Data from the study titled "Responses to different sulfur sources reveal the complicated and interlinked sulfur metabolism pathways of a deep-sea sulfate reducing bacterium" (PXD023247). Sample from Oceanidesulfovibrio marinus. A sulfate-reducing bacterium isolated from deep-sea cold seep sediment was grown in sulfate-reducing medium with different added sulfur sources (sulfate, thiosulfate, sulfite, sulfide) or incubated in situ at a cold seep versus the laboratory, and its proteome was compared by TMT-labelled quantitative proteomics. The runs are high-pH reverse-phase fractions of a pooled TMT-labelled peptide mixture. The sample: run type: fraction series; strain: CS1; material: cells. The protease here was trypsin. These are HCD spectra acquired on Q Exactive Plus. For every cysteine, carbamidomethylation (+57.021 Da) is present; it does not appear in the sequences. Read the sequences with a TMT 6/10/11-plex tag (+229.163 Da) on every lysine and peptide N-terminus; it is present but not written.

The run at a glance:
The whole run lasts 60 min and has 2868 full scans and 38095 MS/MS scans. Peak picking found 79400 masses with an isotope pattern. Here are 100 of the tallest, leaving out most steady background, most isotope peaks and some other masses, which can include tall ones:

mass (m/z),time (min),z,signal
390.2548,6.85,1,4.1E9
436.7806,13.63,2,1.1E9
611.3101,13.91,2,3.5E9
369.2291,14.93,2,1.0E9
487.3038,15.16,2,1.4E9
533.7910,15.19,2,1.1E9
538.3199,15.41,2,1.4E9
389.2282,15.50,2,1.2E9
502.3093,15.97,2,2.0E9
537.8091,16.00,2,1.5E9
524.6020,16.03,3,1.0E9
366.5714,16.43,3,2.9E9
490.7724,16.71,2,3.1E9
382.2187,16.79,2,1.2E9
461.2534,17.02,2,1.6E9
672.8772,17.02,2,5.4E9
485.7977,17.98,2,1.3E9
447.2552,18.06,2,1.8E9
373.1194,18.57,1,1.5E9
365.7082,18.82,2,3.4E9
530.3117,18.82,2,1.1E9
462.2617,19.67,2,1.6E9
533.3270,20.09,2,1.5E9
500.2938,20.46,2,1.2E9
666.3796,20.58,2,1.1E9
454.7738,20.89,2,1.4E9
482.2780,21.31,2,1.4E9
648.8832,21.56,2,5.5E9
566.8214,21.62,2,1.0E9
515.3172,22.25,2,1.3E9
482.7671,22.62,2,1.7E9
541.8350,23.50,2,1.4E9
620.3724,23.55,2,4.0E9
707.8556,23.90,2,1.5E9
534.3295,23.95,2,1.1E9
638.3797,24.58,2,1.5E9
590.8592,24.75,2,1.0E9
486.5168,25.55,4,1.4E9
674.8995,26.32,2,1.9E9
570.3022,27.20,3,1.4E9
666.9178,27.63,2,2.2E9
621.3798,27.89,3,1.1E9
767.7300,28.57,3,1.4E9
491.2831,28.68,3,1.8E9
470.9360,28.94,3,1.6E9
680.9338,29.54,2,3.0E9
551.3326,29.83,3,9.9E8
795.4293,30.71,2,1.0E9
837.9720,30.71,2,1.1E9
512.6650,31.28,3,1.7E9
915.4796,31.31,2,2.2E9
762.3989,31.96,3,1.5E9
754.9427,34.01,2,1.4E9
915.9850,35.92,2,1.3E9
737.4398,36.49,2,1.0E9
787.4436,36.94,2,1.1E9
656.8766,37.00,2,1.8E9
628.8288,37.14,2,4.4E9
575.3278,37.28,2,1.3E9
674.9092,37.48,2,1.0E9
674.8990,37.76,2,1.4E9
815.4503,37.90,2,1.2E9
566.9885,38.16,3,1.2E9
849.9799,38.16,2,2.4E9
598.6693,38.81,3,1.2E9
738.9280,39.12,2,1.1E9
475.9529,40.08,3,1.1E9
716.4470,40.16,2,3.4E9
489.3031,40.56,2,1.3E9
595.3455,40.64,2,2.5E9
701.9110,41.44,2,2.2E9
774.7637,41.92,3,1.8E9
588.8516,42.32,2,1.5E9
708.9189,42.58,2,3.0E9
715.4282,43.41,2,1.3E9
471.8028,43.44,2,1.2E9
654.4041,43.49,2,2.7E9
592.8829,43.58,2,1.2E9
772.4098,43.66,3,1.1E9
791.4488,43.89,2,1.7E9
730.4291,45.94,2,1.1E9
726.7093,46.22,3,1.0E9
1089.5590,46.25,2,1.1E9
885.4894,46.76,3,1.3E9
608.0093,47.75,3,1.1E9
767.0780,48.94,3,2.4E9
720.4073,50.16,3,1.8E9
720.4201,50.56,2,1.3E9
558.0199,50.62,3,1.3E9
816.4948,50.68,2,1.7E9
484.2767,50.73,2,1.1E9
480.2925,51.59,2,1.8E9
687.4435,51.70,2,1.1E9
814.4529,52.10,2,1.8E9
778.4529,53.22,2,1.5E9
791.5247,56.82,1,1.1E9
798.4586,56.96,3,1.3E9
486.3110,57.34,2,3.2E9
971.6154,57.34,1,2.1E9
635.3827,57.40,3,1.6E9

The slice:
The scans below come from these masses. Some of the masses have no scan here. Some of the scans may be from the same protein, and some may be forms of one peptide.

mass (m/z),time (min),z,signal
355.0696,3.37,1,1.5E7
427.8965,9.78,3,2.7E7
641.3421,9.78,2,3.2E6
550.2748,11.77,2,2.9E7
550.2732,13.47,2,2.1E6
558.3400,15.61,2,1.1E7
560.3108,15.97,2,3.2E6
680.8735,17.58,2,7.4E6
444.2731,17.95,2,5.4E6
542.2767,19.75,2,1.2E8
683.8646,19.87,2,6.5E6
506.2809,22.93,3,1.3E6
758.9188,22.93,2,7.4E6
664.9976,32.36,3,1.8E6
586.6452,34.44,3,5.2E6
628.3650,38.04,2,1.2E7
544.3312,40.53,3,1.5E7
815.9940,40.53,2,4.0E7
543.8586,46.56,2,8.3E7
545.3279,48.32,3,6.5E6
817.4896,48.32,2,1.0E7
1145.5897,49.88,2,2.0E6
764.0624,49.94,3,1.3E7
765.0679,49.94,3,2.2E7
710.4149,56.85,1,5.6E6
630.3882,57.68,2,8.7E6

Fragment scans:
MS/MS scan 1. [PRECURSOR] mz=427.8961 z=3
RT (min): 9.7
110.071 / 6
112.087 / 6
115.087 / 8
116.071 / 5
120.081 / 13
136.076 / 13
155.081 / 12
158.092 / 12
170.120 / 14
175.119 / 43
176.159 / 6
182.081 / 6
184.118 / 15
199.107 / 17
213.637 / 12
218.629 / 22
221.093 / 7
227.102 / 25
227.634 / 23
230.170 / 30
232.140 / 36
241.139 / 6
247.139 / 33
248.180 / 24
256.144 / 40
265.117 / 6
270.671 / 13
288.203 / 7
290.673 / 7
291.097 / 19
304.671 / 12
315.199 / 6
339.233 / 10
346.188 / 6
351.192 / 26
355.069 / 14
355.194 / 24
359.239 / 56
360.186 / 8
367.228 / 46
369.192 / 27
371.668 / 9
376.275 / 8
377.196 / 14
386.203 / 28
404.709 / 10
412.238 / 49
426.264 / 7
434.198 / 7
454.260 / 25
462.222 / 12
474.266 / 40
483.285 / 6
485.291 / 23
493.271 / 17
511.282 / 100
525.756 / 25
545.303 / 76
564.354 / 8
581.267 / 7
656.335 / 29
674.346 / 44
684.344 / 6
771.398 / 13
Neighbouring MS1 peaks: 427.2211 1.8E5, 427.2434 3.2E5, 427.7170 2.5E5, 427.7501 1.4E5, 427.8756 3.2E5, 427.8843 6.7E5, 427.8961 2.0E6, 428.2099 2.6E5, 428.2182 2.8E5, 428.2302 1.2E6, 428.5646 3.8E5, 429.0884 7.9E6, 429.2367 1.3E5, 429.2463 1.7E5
Ions assigned: y1 = 175.119 | y2 = 288.203 | y3 = 359.239 | y4 = 474.266 | y5 = 545.303 | y6 = 674.346 | y7 = 771.398 | y7++ = 386.203 | b1 = 367.228 | b1++ = 184.118 | b2 = 454.260 | b2++ = 227.634 | b3 = 511.282 | b3++ = 256.144 | b4++ = 304.671 | b5++ = 369.192 | b6++ = 404.709 | b7++ = 462.222 | y1-NH3 = 158.092 | y6-H2O = 656.335 | y7-H2O++ = 377.196 | b2-H2O++ = 218.629 | b3-H2O = 493.271 | b3-H2O++ = 247.139 | b5-H2O++ = 360.186 | a1 = 339.233 | a2 = 426.264 | a3 = 483.285 | internal GP = 155.081 | internal PE-CO = 199.107 | internal PE = 227.102 | Imm-H = 110.071 | Imm-R-NH3 = 112.087 | whole tag = 230.170
Possible peptides:
#1 HSGPEADAIR, confident, 99%

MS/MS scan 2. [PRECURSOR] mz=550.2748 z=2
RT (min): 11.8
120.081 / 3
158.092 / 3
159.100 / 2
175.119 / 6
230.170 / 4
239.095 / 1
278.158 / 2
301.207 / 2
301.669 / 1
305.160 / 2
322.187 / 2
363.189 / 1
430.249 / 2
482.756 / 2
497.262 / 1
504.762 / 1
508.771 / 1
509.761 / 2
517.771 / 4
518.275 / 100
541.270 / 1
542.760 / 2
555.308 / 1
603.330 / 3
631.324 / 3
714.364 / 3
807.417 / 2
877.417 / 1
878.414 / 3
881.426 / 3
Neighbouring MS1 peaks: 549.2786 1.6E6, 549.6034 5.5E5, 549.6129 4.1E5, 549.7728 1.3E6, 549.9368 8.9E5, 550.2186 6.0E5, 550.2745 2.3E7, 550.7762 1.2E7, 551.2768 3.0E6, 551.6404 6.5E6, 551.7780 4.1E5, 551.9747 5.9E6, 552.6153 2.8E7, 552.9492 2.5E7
Ions assigned: y1 = 175.119 | y2 = 322.187 | b1 = 301.207 | b2 = 430.249 | b4 = 631.324 | y1-NH3 = 158.092 | y2-NH3 = 305.160 | b5-CH4SO = 714.364 | a4 = 603.330 | p-CH4SO++ = 518.275 | p-H2O++ = 541.270 | Imm-F = 120.081 | whole tag = 230.170
Possible peptides:
#1 AESNM(ox)FR, fairly confident, 90%

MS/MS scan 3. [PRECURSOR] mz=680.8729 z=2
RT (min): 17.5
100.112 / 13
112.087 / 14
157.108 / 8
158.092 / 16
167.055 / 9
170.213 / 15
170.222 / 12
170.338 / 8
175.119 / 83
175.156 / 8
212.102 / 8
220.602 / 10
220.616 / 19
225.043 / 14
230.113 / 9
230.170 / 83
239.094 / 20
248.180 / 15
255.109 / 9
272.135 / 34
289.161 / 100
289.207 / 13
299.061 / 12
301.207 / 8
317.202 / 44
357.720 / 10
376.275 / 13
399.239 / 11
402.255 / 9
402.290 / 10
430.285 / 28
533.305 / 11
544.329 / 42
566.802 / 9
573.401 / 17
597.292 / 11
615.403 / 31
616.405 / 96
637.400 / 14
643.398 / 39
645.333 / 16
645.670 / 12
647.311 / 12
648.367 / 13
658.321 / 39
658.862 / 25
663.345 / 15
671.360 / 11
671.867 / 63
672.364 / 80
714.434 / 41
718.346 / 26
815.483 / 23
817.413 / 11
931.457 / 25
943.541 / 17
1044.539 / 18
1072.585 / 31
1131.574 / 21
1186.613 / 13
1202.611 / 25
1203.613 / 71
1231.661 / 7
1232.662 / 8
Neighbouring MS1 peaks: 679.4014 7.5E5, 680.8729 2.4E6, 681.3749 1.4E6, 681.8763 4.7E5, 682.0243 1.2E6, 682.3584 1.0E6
Ions assigned: y1 = 175.119 | y2 = 289.161 | y5 = 647.311 | y6 = 718.346 | y7 = 817.413 | y8 = 931.457 | y9 = 1044.539 | b1 = 317.202 | b2 = 430.285 | b3 = 544.329 | b4 = 643.398 | b5 = 714.434 | b6 = 815.483 | b7 = 943.541 | b8 = 1072.585 | y1-H2O = 157.108 | y1-NH3 = 158.092 | y2-NH3 = 272.135 | a1 = 289.207 | a2 = 402.290 | a4 = 615.403 | p-H2O++ = 671.867 | p-NH3++ = 672.364 | internal TQ-H2O = 212.102 | internal TQ = 230.113 | Imm-R-NH3 = 112.087 | whole tag = 230.170
Possible peptides:
#1 SLNVATQENR, confident, 99%

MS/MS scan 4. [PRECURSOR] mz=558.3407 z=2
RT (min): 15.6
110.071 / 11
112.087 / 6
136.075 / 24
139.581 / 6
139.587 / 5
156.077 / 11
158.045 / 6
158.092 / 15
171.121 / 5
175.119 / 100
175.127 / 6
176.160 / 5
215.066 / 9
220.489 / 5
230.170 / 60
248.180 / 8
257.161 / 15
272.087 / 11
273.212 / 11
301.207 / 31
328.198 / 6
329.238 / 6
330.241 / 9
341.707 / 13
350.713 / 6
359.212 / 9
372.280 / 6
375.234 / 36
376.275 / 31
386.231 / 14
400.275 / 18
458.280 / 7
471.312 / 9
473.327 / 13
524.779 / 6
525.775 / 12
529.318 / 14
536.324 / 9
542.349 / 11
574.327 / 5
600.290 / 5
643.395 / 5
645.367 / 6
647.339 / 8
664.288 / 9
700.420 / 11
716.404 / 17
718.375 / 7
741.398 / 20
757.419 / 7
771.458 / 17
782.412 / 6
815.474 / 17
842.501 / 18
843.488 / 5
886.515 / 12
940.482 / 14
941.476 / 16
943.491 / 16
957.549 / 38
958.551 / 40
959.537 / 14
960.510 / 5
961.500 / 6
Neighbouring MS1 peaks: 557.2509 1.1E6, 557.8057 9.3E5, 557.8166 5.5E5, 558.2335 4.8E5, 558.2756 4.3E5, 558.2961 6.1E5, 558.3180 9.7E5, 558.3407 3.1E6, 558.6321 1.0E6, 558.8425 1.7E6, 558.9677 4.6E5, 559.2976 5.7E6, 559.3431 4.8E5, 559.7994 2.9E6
Ions assigned: y1 = 175.119 | y6 = 574.327 | y7 = 645.367 | y8 = 716.404 | y9 = 815.474 | b1 = 301.207 | b2 = 400.275 | b3 = 471.312 | b4 = 542.349 | b5 = 643.395 | b6 = 700.420 | b7 = 771.458 | y1-NH3 = 158.092 | y2-NH3 = 257.161 | y3-NH3 = 328.198 | a1 = 273.212 | a2 = 372.280 | Imm-R-NH3 = 112.087 | whole tag = 230.170
Possible peptides:
#1 AVAATGAAVR, confident, 99%

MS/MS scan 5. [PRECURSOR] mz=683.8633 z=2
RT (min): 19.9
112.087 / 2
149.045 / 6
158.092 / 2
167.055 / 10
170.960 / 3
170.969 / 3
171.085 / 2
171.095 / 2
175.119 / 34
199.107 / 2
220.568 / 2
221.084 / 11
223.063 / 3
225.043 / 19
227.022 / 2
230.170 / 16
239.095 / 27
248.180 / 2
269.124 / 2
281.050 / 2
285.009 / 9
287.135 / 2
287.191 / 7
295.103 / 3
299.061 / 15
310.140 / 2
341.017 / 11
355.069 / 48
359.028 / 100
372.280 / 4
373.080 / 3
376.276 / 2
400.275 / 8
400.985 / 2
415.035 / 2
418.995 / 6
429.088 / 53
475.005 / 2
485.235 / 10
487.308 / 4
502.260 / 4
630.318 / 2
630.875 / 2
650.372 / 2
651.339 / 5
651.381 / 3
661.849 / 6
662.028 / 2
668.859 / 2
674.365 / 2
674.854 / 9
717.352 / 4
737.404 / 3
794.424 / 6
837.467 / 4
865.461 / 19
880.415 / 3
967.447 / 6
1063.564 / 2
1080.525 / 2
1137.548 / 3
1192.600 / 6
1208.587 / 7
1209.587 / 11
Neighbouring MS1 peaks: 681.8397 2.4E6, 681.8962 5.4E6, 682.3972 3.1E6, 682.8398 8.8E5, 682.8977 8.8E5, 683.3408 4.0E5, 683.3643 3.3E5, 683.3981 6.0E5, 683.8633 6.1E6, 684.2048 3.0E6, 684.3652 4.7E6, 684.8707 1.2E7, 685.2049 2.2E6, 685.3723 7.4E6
Ions assigned: y1 = 175.119 | y4 = 502.260 | y6 = 630.318 | y7 = 717.352 | y8 = 880.415 | y9 = 967.447 | y10 = 1080.525 | b1 = 287.191 | b2 = 400.275 | b3 = 487.308 | b4 = 650.372 | b5 = 737.404 | b6 = 794.424 | b7 = 865.461 | b9 = 1063.564 | b10 = 1192.600 | y1-NH3 = 158.092 | y2-NH3 = 287.135 | y4-NH3 = 485.235 | a2 = 372.280 | a7 = 837.467 | p-H2O++ = 674.854 | Imm-R-NH3 = 112.087 | whole tag = 230.170
Possible peptides:
#1 GLSYSGAPTER, confident, 99%

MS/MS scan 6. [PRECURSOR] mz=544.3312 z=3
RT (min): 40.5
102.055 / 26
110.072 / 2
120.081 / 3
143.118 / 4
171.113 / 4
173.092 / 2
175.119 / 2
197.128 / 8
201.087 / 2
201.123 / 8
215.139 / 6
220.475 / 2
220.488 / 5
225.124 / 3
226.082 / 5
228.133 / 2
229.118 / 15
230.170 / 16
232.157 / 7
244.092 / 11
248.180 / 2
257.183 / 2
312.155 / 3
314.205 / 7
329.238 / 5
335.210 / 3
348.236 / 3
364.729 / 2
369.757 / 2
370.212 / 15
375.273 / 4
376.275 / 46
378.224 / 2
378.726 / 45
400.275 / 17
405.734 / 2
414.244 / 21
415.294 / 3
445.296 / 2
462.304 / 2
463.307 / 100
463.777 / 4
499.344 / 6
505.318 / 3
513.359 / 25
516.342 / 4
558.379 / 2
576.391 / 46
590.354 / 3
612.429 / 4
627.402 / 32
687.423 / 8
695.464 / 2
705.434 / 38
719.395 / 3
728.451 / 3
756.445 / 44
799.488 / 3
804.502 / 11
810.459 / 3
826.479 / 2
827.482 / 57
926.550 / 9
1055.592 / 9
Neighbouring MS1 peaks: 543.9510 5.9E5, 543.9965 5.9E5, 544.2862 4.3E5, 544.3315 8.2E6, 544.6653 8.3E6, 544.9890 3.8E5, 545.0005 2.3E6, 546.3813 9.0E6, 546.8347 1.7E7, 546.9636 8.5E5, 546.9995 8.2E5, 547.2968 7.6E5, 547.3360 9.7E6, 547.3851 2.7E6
Ions assigned: y1 = 376.275 | y2 = 463.307 | y2++ = 232.157 | y3 = 576.391 | y4 = 705.434 | y5 = 804.502 | b1 = 329.238 | b2 = 400.275 | b3 = 513.359 | b4 = 627.402 | b5 = 756.445 | b6 = 827.482 | b7 = 926.550 | b8 = 1055.592 | y2-H2O = 445.296 | y3-H2O = 558.379 | y4-H2O = 687.423 | b6-NH3 = 810.459 | a5 = 728.451 | a6 = 799.488 | internal AV-CO = 143.118 | internal AV = 171.113 | internal EA-CO = 173.092 | internal EA = 201.087 | internal LS = 201.123 | internal NE-H2O = 226.082 | internal IN = 228.133 | internal VE = 229.118 | internal NE = 244.092 | Imm-E = 102.055 | whole tag = 230.170
Possible peptides:
#1 VAINEAVELSK, confident, 99%

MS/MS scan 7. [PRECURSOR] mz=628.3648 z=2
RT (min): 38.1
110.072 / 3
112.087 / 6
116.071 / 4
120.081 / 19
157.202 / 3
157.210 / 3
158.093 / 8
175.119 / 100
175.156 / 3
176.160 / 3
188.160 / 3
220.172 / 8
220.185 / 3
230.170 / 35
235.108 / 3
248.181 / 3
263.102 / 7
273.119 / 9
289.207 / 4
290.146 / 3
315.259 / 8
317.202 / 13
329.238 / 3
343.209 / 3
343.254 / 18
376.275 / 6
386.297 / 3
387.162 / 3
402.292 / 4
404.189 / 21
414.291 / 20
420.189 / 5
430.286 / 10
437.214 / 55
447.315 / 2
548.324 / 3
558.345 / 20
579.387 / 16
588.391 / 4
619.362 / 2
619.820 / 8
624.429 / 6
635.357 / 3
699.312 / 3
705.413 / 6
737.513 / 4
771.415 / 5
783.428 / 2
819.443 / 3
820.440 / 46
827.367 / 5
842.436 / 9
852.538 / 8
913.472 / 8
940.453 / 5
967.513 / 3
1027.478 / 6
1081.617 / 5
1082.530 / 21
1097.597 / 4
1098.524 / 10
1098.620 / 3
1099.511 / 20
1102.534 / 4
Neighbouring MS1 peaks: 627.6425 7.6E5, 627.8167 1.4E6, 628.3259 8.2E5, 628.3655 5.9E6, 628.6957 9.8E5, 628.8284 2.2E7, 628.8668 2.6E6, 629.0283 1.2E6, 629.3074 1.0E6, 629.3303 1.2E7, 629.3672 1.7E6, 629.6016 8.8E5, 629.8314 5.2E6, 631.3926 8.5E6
Ions assigned: y1 = 175.119 | y2 = 290.146 | y3 = 404.189 | y7 = 842.436 | y8 = 913.472 | b1 = 343.254 | b2 = 414.291 | b4 = 624.429 | b5 = 737.513 | b6 = 852.538 | b8 = 1081.617 | y1-NH3 = 158.093 | y2-NH3 = 273.119 | y3-NH3 = 387.162 | a1 = 315.259 | a2 = 386.297 | p-H2O++ = 619.362 | Imm-R-NH3 = 112.087 | whole tag = 230.170
Possible peptides:
#1 LAPLLDNDR, confident, 99%
Apparently also in the isolation window: SIQFDFDR (2+), giving b2 = 430.286 | y3 = 437.214 | b3 = 558.345 | y5 = 699.312 | b4 = 705.413 | b5 = 820.440 | y6 = 827.367 | y7 = 940.453 | b6 = 967.513 | b7 = 1082.530

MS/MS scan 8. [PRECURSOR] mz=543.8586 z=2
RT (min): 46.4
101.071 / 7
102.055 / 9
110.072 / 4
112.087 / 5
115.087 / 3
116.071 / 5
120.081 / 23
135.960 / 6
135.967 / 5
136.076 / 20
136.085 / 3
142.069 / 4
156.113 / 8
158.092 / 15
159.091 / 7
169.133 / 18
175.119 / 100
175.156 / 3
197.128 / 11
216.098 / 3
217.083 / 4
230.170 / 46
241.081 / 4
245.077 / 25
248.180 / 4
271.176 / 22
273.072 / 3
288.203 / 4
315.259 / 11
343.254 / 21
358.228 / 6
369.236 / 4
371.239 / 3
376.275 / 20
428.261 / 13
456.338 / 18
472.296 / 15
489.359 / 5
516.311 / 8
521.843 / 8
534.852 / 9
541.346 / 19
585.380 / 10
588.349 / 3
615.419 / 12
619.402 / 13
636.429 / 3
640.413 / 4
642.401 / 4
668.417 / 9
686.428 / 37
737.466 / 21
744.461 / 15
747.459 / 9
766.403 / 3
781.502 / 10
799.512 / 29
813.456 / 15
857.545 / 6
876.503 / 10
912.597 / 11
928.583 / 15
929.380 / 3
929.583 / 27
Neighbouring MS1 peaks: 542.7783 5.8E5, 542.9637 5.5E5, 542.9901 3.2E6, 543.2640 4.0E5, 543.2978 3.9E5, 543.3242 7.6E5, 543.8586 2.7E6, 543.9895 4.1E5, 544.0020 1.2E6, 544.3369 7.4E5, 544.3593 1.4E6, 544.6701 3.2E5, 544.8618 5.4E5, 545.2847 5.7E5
Ions assigned: y1 = 175.119 | y2 = 288.203 | y5 = 615.419 | y6 = 744.461 | b1 = 343.254 | b2 = 472.296 | b3 = 585.380 | b4 = 686.428 | b5 = 799.512 | b6 = 912.597 | y1-NH3 = 158.092 | y2-NH3 = 271.176 | b4-H2O = 668.417 | b5-H2O = 781.502 | a1 = 315.259 | p-H2O++ = 534.852 | Imm-E = 102.055 | Imm-R-NH3 = 112.087 | whole tag = 230.170
Possible peptides:
#1 IELTILR, confident, 99%

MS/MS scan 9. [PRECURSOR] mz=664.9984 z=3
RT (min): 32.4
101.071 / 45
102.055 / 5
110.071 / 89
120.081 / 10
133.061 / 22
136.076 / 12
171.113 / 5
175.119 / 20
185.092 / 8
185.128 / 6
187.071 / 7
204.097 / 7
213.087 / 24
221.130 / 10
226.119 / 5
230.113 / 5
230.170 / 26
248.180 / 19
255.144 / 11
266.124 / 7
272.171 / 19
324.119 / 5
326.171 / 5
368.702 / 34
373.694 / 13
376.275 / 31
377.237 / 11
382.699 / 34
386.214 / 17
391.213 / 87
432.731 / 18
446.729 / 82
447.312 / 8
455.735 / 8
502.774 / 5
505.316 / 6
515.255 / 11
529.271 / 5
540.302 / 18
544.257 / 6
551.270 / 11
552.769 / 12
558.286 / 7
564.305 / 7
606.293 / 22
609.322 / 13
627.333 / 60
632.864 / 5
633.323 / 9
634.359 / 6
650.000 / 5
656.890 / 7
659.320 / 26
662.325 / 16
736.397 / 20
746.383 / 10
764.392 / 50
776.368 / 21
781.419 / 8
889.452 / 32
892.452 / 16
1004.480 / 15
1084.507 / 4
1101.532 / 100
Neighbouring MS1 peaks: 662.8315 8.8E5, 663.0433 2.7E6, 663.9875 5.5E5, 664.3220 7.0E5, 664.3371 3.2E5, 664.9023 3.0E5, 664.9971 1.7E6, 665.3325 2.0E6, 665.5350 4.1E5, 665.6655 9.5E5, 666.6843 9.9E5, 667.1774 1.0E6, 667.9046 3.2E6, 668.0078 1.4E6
Ions assigned: y1 = 175.119 | y2 = 272.171 | y3 = 386.214 | y4 = 515.255 | y5 = 662.325 | y6 = 776.368 | y7 = 889.452 | y8 = 1004.480 | y9 = 1101.532 | y9++ = 551.270 | b1 = 377.237 | b2 = 540.302 | b3 = 627.333 | b4 = 764.392 | b4++ = 382.699 | b5 = 892.452 | b5++ = 446.729 | b7++ = 552.769 | y2-NH3 = 255.144 | y9-NH3 = 1084.507 | y10-H2O++ = 606.293 | b4-H2O = 746.383 | b4-H2O++ = 373.694 | b7-NH3++ = 544.257 | a4 = 736.397 | p-NH3+++ = 659.320 | internal PD-CO = 185.092 | internal PD = 213.087 | internal QP = 226.119 | internal HQ = 266.124 | internal PDL = 326.171 | Imm-Q = 101.071 | Imm-E = 102.055 | Imm-H = 110.071 | Imm-F = 120.081 | Imm-Y = 136.076 | whole tag = 230.170
Possible peptides:
#1 FYSHQPDLNFENPR, confident, 99%

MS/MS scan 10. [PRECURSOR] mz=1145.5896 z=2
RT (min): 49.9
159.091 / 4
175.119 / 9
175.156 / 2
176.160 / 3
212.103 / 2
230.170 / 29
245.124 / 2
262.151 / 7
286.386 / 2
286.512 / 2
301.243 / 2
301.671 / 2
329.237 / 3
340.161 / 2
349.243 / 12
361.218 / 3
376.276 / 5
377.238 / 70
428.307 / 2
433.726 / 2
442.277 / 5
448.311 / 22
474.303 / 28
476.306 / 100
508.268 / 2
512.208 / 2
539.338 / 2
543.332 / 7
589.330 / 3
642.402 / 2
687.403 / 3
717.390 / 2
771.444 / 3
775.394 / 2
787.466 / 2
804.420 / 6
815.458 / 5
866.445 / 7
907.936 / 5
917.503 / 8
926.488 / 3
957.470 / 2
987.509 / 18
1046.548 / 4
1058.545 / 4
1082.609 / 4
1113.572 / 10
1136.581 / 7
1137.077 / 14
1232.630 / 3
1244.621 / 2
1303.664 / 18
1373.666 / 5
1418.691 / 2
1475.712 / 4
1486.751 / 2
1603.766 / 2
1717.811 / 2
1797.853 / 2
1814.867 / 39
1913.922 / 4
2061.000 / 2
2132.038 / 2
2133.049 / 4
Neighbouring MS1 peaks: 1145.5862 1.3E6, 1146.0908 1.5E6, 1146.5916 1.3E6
Ions assigned: y1 = 175.119 | y2 = 262.151 | y3 = 361.218 | y4 = 474.303 | y5 = 589.330 | y6 = 717.390 | y7 = 804.420 | y8 = 917.503 | y9 = 1046.548 | y10 = 1232.630 | y11 = 1303.664 | y12 = 1418.691 | y13 = 1475.712 | y14 = 1603.766 | y15 = 1717.811 | y16 = 1814.867 | y16++ = 907.936 | y17 = 1913.922 | y17++ = 957.470 | b1 = 377.238 | b2 = 476.306 | b4 = 687.403 | b5 = 815.458 | b7 = 987.509 | b8 = 1058.545 | b9 = 1244.621 | b10 = 1373.666 | b11 = 1486.751 | y2-NH3 = 245.124 | y16-NH3 = 1797.853 | a1 = 349.243 | a2 = 448.311 | a5 = 787.466 | p-H2O++ = 1136.581 | p-NH3++ = 1137.077 | internal PN = 212.103 | internal PNQ = 340.161 | internal PNQGD = 512.208 | Imm-W = 159.091 | whole tag = 230.170
Possible peptides:
#1 FVPNQGDAWELSQDLVSR, confident, 99%

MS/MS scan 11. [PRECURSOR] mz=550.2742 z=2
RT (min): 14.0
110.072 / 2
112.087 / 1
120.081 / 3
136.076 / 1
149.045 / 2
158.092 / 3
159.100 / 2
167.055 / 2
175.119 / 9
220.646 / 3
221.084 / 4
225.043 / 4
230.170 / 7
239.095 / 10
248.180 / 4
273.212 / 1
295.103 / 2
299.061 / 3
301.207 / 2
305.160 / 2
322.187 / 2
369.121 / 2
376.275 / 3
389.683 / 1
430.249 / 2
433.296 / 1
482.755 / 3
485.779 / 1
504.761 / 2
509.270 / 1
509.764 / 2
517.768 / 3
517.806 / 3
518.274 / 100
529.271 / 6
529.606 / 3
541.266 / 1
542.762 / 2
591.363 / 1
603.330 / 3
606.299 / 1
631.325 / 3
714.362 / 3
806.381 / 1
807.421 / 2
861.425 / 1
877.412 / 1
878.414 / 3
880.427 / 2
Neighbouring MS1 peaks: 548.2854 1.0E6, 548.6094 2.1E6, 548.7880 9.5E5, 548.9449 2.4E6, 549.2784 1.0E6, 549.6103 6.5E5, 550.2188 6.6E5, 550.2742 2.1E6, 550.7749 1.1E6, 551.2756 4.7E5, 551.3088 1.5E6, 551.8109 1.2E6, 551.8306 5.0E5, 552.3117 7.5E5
Same precursor as scan 2, but 2 min later. The peaks in common include that scan's b1, b2, b4, y1 and y2.
Ions assigned: y1 = 175.119 | y2 = 322.187 | b1 = 301.207 | b2 = 430.249 | b4 = 631.325 | y1-NH3 = 158.092 | y2-NH3 = 305.160 | y5-CH4SO = 606.299 | b5-CH4SO = 714.362 | b6-CH4SO = 861.425 | a1 = 273.212 | a4 = 603.330 | p-CH4SO++ = 518.274 | p-H2O++ = 541.266 | Imm-R-NH3 = 112.087 | Imm-F = 120.081 | whole tag = 230.170
Possible peptides:
#1 AESNM(ox)FR, fairly confident, 90%

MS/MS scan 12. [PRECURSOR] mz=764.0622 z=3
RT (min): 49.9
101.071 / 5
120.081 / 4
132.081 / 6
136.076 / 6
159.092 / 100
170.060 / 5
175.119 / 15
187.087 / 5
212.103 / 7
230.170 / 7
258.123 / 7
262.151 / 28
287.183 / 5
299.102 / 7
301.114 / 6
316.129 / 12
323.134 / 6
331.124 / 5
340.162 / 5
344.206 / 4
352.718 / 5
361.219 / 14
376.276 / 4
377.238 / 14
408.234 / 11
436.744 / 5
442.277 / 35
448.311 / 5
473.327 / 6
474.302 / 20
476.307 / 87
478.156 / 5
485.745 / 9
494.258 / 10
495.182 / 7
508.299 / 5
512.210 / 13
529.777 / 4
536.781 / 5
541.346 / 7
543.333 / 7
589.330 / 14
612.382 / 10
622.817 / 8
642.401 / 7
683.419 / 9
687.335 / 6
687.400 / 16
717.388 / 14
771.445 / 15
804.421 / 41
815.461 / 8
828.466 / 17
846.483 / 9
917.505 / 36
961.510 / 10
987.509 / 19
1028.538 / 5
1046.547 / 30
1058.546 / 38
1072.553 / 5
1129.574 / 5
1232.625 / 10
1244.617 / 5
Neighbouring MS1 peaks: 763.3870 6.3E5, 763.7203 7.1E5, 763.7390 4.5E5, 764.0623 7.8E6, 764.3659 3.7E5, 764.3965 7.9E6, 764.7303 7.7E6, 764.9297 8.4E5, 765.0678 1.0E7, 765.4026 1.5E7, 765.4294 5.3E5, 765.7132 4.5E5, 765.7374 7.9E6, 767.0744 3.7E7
The same neutral mass as scan 10, at another charge and at about the same time. The peaks in common include scan 10's y3, y4, y5, y6, y7, y8, y9 and y10.
Ions assigned: y1 = 175.119 | y2 = 262.151 | y3 = 361.219 | y4 = 474.302 | y5 = 589.330 | y6 = 717.388 | y7 = 804.421 | y8 = 917.505 | y9 = 1046.547 | y10 = 1232.625 | b1 = 377.238 | b2 = 476.307 | b4 = 687.400 | b5 = 815.461 | b7 = 987.509 | b8 = 1058.546 | b9 = 1244.617 | y9-H2O = 1028.538 | a2 = 448.311 | internal PN = 212.103 | internal AW = 258.123 | internal QGD = 301.114 | internal WE = 316.129 | internal SQD = 331.124 | internal PNQ = 340.162 | internal PNQGD = 512.210 | Imm-Q = 101.071 | Imm-F = 120.081 | Imm-W = 159.092 | whole tag = 230.170
Possible peptides:
#1 FVPNQGDAWELSQDLVSR, confident, 99%

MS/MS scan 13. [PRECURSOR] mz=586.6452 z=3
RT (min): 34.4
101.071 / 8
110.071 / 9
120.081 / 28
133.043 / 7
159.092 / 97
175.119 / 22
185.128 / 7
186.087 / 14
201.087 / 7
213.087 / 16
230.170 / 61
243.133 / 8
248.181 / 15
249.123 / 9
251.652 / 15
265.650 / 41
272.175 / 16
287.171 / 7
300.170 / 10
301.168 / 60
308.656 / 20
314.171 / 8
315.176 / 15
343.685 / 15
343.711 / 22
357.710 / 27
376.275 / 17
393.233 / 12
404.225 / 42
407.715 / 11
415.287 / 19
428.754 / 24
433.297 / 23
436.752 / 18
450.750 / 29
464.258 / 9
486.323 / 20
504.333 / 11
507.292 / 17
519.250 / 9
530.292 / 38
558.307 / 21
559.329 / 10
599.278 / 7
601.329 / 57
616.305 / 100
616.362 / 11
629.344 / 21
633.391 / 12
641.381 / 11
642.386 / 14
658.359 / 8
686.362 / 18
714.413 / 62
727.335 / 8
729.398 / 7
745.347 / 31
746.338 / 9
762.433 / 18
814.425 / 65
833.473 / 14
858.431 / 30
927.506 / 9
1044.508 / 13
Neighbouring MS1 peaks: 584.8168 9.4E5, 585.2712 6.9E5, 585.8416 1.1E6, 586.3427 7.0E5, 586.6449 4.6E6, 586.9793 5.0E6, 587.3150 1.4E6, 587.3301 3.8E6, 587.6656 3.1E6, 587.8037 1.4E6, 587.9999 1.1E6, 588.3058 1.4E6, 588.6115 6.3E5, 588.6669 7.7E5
Ions assigned: y1 = 175.119 | y3 = 404.225 | y4 = 519.250 | y5 = 616.305 | y5++ = 308.656 | y6 = 745.347 | y7 = 858.431 | y8 = 1044.508 | b1 = 393.233 | b2 = 530.292 | b2++ = 265.650 | b3 = 601.329 | b3++ = 301.168 | b4 = 714.413 | b4++ = 357.710 | b5++ = 450.750 | b6++ = 507.292 | y5-NH3 = 599.278 | y6-H2O = 727.335 | internal AL = 185.128 | internal PD = 213.087 | internal LE = 243.133 | internal LW-CO = 272.175 | internal LW = 300.170 | Imm-Q = 101.071 | Imm-H = 110.071 | Imm-W = 159.092 | whole tag = 230.170
Possible peptides:
#1 YHALWLEPDTQR, confident, 99%

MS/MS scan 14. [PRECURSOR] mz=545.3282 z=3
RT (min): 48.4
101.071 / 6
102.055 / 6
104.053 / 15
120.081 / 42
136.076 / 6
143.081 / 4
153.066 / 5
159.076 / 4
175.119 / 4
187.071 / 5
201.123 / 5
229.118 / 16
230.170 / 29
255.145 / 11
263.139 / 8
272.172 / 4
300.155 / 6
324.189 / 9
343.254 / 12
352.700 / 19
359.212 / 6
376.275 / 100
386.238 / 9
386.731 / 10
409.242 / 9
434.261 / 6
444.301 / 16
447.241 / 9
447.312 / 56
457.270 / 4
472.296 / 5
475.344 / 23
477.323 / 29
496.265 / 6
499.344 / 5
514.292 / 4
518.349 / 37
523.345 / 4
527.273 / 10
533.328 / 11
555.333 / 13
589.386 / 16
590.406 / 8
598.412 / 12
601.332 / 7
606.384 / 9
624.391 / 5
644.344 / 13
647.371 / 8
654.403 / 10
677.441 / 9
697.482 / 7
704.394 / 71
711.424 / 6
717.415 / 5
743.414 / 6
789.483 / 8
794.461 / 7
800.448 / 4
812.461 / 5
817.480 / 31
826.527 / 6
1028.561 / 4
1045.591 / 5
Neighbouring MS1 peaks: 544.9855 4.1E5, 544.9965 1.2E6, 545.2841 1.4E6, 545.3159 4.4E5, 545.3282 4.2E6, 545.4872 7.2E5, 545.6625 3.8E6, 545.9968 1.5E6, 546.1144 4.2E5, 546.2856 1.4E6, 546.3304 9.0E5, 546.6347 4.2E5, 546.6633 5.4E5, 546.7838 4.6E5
Ions assigned: y1 = 376.275 | y2 = 447.312 | y3 = 518.349 | y4 = 589.386 | b2 = 434.261 | b3 = 533.328 | b4 = 647.371 | b5 = 704.394 | b6 = 817.480 | b8 = 1045.591 | b6-NH3 = 800.448 | b8-NH3 = 1028.561 | a6 = 789.483 | internal AA = 143.081 | internal DA-CO = 159.076 | internal DA = 187.071 | internal LD-CO = 201.123 | internal LD = 229.118 | internal LDA = 300.155 | Imm-F = 120.081 | whole tag = 230.170
Possible peptides:
#1 GFVNGILDAAAK, confident, 99%

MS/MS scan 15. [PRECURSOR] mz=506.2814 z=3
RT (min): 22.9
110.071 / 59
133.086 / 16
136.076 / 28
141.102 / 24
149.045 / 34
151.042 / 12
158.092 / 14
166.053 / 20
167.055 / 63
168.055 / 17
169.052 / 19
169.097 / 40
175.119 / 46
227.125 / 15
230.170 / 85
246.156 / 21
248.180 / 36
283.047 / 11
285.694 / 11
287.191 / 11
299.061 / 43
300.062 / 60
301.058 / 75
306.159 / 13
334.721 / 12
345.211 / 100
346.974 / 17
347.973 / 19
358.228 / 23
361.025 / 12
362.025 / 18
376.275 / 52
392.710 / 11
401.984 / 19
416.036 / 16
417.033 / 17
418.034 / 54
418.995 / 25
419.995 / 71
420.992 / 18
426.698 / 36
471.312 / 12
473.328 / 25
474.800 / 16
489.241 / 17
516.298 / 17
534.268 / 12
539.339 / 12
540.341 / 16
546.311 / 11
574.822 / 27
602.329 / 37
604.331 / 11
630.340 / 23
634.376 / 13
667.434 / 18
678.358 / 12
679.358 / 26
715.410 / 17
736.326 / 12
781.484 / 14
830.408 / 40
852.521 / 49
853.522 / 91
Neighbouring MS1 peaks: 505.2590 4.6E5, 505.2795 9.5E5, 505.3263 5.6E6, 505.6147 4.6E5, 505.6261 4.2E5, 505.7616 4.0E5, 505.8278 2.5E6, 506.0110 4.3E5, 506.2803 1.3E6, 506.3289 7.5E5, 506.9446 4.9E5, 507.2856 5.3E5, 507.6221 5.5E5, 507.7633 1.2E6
Ions assigned: y1 = 175.119 | y2 = 246.156 | y4 = 489.241 | y5 = 602.329 | y6 = 715.410 | b1 = 358.228 | b3 = 516.298 | b4 = 630.340 | y1-NH3 = 158.092 | whole tag = 230.170
Possible peptides:
#1 QSANATLLNEAR, fairly confident, 90%

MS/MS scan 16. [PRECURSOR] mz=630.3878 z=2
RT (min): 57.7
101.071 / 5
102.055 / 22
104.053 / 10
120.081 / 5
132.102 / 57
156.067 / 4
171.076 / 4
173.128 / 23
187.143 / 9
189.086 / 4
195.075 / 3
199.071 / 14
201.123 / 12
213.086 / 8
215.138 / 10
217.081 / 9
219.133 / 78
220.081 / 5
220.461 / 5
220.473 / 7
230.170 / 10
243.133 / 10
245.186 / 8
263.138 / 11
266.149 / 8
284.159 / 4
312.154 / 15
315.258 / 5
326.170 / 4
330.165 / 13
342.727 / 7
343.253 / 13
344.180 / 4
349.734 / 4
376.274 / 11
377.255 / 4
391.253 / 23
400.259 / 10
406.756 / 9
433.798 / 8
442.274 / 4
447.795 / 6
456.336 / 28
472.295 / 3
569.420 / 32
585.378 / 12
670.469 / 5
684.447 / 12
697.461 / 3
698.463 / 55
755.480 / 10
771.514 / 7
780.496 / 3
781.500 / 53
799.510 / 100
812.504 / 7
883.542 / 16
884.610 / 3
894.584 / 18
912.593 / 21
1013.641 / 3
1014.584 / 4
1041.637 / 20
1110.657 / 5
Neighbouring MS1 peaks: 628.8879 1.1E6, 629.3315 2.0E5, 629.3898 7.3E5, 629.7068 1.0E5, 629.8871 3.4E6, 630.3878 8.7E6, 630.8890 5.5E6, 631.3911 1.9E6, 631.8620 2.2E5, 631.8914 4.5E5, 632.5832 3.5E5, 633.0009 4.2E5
Ions assigned: y1 = 132.102 | y2 = 219.133 | b1 = 343.253 | b2 = 456.336 | b3 = 569.420 | b4 = 698.463 | b5 = 799.510 | b6 = 912.593 | b7 = 1041.637 | y2-H2O = 201.123 | y3-H2O = 330.165 | b5-H2O = 781.500 | b6-H2O = 894.584 | b8-H2O = 1110.657 | a1 = 315.258 | a4 = 670.469 | a5 = 771.514 | a7 = 1013.641 | internal TI-CO = 187.143 | internal ES-CO = 189.086 | internal ES-H2O = 199.071 | internal TI = 215.138 | internal ES = 217.081 | internal LE = 243.133 | internal LET-H2O = 326.170 | internal LET = 344.180 | Imm-E = 102.055 | whole tag = 230.170
Possible peptides:
#1 LLLETIESL, confident, 99%

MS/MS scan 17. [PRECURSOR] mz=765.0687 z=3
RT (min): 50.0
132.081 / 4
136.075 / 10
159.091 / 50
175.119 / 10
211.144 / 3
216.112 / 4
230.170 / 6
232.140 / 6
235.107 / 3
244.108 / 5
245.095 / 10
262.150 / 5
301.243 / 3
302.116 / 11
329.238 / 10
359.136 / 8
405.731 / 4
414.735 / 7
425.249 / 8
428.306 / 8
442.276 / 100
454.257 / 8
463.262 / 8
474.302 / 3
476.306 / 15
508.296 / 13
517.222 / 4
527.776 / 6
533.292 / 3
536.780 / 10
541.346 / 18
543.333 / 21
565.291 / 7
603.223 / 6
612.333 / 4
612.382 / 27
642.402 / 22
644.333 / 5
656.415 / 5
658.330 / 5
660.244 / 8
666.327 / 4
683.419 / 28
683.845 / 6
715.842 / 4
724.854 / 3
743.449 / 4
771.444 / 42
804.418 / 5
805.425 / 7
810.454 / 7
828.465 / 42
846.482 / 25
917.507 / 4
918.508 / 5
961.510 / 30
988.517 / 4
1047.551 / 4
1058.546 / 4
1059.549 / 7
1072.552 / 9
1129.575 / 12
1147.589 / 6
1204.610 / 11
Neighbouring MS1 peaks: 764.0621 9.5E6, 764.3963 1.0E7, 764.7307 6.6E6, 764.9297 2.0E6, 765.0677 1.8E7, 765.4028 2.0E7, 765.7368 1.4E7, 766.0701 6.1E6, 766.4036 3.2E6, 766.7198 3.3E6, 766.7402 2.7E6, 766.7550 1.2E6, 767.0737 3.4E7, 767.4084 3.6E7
Ions assigned: y1 = 175.119 | y2 = 262.150 | y4 = 474.302 | y7 = 804.418 | y8 = 917.507 | b2 = 476.306 | b8 = 1058.546 | Imm-W = 159.091 | whole tag = 230.170 | y7 M+1 = 805.425 | y8 M+1 = 918.508 | b8 M+1 = 1059.549
Possible peptides:
#1 FVPNQGDAWELSQDLVSR as its M+3 isotope, tentative, 60%

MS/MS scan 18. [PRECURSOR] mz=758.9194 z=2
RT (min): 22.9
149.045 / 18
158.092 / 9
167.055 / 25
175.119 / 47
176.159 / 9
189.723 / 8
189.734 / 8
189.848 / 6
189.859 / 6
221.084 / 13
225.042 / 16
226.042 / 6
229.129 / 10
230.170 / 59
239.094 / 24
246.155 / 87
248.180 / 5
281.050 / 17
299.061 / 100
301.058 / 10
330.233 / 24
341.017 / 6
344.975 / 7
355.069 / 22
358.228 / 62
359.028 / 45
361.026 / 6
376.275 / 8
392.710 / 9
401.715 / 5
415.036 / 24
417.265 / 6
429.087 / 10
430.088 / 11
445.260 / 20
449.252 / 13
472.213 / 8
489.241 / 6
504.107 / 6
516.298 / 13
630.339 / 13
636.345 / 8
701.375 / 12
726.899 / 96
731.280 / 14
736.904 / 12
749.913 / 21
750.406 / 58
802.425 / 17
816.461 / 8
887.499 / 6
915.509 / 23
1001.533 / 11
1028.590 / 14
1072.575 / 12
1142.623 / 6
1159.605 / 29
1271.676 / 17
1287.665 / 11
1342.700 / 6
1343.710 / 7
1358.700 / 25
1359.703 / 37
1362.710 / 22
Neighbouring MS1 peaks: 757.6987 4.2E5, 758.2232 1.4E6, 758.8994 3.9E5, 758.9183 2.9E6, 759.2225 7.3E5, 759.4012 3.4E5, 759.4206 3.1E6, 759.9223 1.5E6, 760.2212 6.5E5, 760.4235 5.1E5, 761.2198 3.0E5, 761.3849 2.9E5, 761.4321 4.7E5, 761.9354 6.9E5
Same neutral mass as scan 15, in a different charge state and at about the same time. Recurring here: that scan's b1, b3, b4, y1, y2 and y4.
Ions assigned: y1 = 175.119 | y2 = 246.155 | y4 = 489.241 | y7 = 816.461 | y8 = 887.499 | y9 = 1001.533 | y10 = 1072.575 | y11 = 1159.605 | b1 = 358.228 | b2 = 445.260 | b3 = 516.298 | b4 = 630.339 | b5 = 701.375 | b6 = 802.425 | b7 = 915.509 | b8 = 1028.590 | b9 = 1142.623 | b10 = 1271.676 | y1-NH3 = 158.092 | y2-NH3 = 229.129 | y4-NH3 = 472.213 | a1 = 330.233 | a2 = 417.265 | p-H2O++ = 749.913 | p-NH3++ = 750.406 | whole tag = 230.170
Possible peptides:
#1 QSANATLLNEAR, confident, 99%

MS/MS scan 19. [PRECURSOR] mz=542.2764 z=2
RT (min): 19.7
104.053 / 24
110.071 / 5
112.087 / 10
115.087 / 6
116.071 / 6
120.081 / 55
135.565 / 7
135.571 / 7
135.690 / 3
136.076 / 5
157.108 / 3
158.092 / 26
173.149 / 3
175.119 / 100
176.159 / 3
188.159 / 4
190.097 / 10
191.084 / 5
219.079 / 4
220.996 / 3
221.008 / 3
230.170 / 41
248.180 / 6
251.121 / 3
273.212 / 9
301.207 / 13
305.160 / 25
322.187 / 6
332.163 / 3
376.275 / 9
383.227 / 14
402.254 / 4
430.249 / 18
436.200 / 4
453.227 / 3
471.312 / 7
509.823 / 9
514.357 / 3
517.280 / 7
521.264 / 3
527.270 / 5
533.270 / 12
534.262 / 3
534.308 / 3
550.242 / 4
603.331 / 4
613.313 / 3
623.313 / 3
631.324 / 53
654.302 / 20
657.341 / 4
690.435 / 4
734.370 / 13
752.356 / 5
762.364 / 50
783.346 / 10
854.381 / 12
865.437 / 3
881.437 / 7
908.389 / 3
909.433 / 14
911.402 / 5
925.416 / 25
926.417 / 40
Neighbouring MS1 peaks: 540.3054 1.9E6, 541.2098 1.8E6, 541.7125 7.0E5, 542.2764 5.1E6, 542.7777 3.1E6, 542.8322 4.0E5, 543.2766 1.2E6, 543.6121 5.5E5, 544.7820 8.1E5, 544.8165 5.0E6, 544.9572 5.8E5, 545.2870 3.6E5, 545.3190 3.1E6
Compared with scan 11, the neutral mass is about 16.00 Da lighter. Recurring here: scan 11's b1, b2, b4, y1 and y2.
Ions assigned: y1 = 175.119 | y2 = 322.187 | y3 = 453.227 | y5 = 654.302 | y6 = 783.346 | b1 = 301.207 | b2 = 430.249 | b3 = 517.280 | b4 = 631.324 | b5 = 762.364 | b6 = 909.433 | y1-H2O = 157.108 | y1-NH3 = 158.092 | y2-NH3 = 305.160 | y3-NH3 = 436.200 | y4-NH3 = 550.242 | b4-H2O = 613.313 | a1 = 273.212 | a2 = 402.254 | a4 = 603.331 | a5 = 734.370 | a6 = 881.437 | p-H2O++ = 533.270 | Imm-M = 104.053 | Imm-R-NH3 = 112.087 | Imm-F = 120.081 | whole tag = 230.170
Possible peptides:
#1 AESNMFR, confident, 99%

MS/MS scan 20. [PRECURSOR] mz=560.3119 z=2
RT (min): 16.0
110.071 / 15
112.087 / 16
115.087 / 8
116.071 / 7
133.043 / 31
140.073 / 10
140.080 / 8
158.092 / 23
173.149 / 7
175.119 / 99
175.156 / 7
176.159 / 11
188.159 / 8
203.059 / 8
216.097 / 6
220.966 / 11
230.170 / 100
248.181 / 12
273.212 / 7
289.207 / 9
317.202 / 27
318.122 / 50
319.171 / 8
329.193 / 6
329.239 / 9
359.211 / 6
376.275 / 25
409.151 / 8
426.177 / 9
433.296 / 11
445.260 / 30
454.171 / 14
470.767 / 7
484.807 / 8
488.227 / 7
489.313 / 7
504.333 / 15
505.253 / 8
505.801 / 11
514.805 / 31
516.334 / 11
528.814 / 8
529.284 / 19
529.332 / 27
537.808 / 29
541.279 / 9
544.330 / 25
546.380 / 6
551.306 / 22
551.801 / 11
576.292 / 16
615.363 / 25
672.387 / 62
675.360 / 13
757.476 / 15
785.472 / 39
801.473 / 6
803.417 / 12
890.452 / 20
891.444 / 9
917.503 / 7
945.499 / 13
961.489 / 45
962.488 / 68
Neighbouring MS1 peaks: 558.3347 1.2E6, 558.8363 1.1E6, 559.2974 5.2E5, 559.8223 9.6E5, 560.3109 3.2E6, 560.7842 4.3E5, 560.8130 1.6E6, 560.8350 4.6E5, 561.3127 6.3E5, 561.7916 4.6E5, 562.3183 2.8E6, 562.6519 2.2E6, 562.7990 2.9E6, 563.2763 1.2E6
Ions assigned: y1 = 175.119 | y4 = 505.253 | y5 = 576.292 | y7 = 803.417 | b1 = 317.202 | b3 = 544.330 | b4 = 615.363 | b5 = 672.387 | b7 = 945.499 | y1-NH3 = 158.092 | y4-NH3 = 488.227 | a1 = 289.207 | a3 = 516.334 | a7 = 917.503 | p-H2O++ = 551.306 | p-NH3++ = 551.801 | Imm-R-NH3 = 112.087 | whole tag = 230.170
Possible peptides:
#1 SLNAGWSR, leaning, 65%

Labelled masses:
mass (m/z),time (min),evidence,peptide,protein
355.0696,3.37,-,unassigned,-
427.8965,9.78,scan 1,HSGPEADAIR,FUSC family protein (A0ABX6NFB6)
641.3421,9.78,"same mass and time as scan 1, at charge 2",HSGPEADAIR,FUSC family protein (A0ABX6NFB6)
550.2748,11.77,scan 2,AESNM(ox)FR,Purine nucleoside phosphorylase (A0ABX6NBT3)
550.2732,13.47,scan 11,AESNM(ox)FR,Purine nucleoside phosphorylase (A0ABX6NBT3)
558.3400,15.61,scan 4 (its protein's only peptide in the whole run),AVAATGAAVR,(2Fe-2S)-binding protein (A0ABX6NFI6) (rests on one peptide)
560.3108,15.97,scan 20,SLNAGWSR (uncertain),"FUSC family protein (A0ABX6NFB6), if the peptide is right"
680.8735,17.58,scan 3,SLNVATQENR,treS
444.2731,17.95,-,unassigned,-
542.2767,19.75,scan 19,AESNMFR,Purine nucleoside phosphorylase (A0ABX6NBT3)
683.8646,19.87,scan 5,GLSYSGAPTER,nusB
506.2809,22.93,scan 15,QSANATLLNEAR,FUSC family protein (A0ABX6NFB6)
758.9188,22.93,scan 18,QSANATLLNEAR,FUSC family protein (A0ABX6NFB6)
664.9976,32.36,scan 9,FYSHQPDLNFENPR,treS
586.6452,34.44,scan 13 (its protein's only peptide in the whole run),YHALWLEPDTQR,Uncharacterized protein (A0ABX6ND04) (rests on one peptide)
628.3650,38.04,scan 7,LAPLLDNDR,treS
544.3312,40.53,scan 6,VAINEAVELSK,nusB
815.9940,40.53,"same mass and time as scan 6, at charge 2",VAINEAVELSK,nusB
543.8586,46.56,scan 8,IELTILR,nusB
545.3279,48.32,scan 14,GFVNGILDAAAK,nusB
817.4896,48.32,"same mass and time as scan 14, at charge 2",GFVNGILDAAAK,nusB
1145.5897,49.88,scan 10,FVPNQGDAWELSQDLVSR,treS
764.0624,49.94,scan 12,FVPNQGDAWELSQDLVSR,treS
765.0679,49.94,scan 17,FVPNQGDAWELSQDLVSR as its M+3 isotope (uncertain),"treS, if the peptide is right"
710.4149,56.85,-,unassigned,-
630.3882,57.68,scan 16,LLLETIESL,Purine nucleoside phosphorylase (A0ABX6NBT3)

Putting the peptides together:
- Scans 1, 15 and 18: 2 peptides of FUSC family protein (E8L03_10350, A0ABX6NFB6). These scans cover residues 205-216 and 293-302 of its 371 residues. Scan 20 may belong here too.
- Scans 2, 11, 16 and 19: 2 peptides of Purine nucleoside phosphorylase (E8L03_03545, A0ABX6NBT3). These scans cover residues 171-177 and 240-248 of its 248 residues.
- Scans 3, 7, 9, 10 and 12: 4 peptides of Maltokinase (treS, A0A6P1ZFK0). These scans cover residues 178-191, 357-365, 440-449 and 815-832 of its 1118 residues. Scan 17 may belong here too.
- Scans 5, 6, 8 and 14: 4 peptides of Transcription antitermination protein NusB (nusB, A0A6P1ZE35). These scans cover residues 21-31, 99-105, 121-131 and 140-151 of its 164 residues.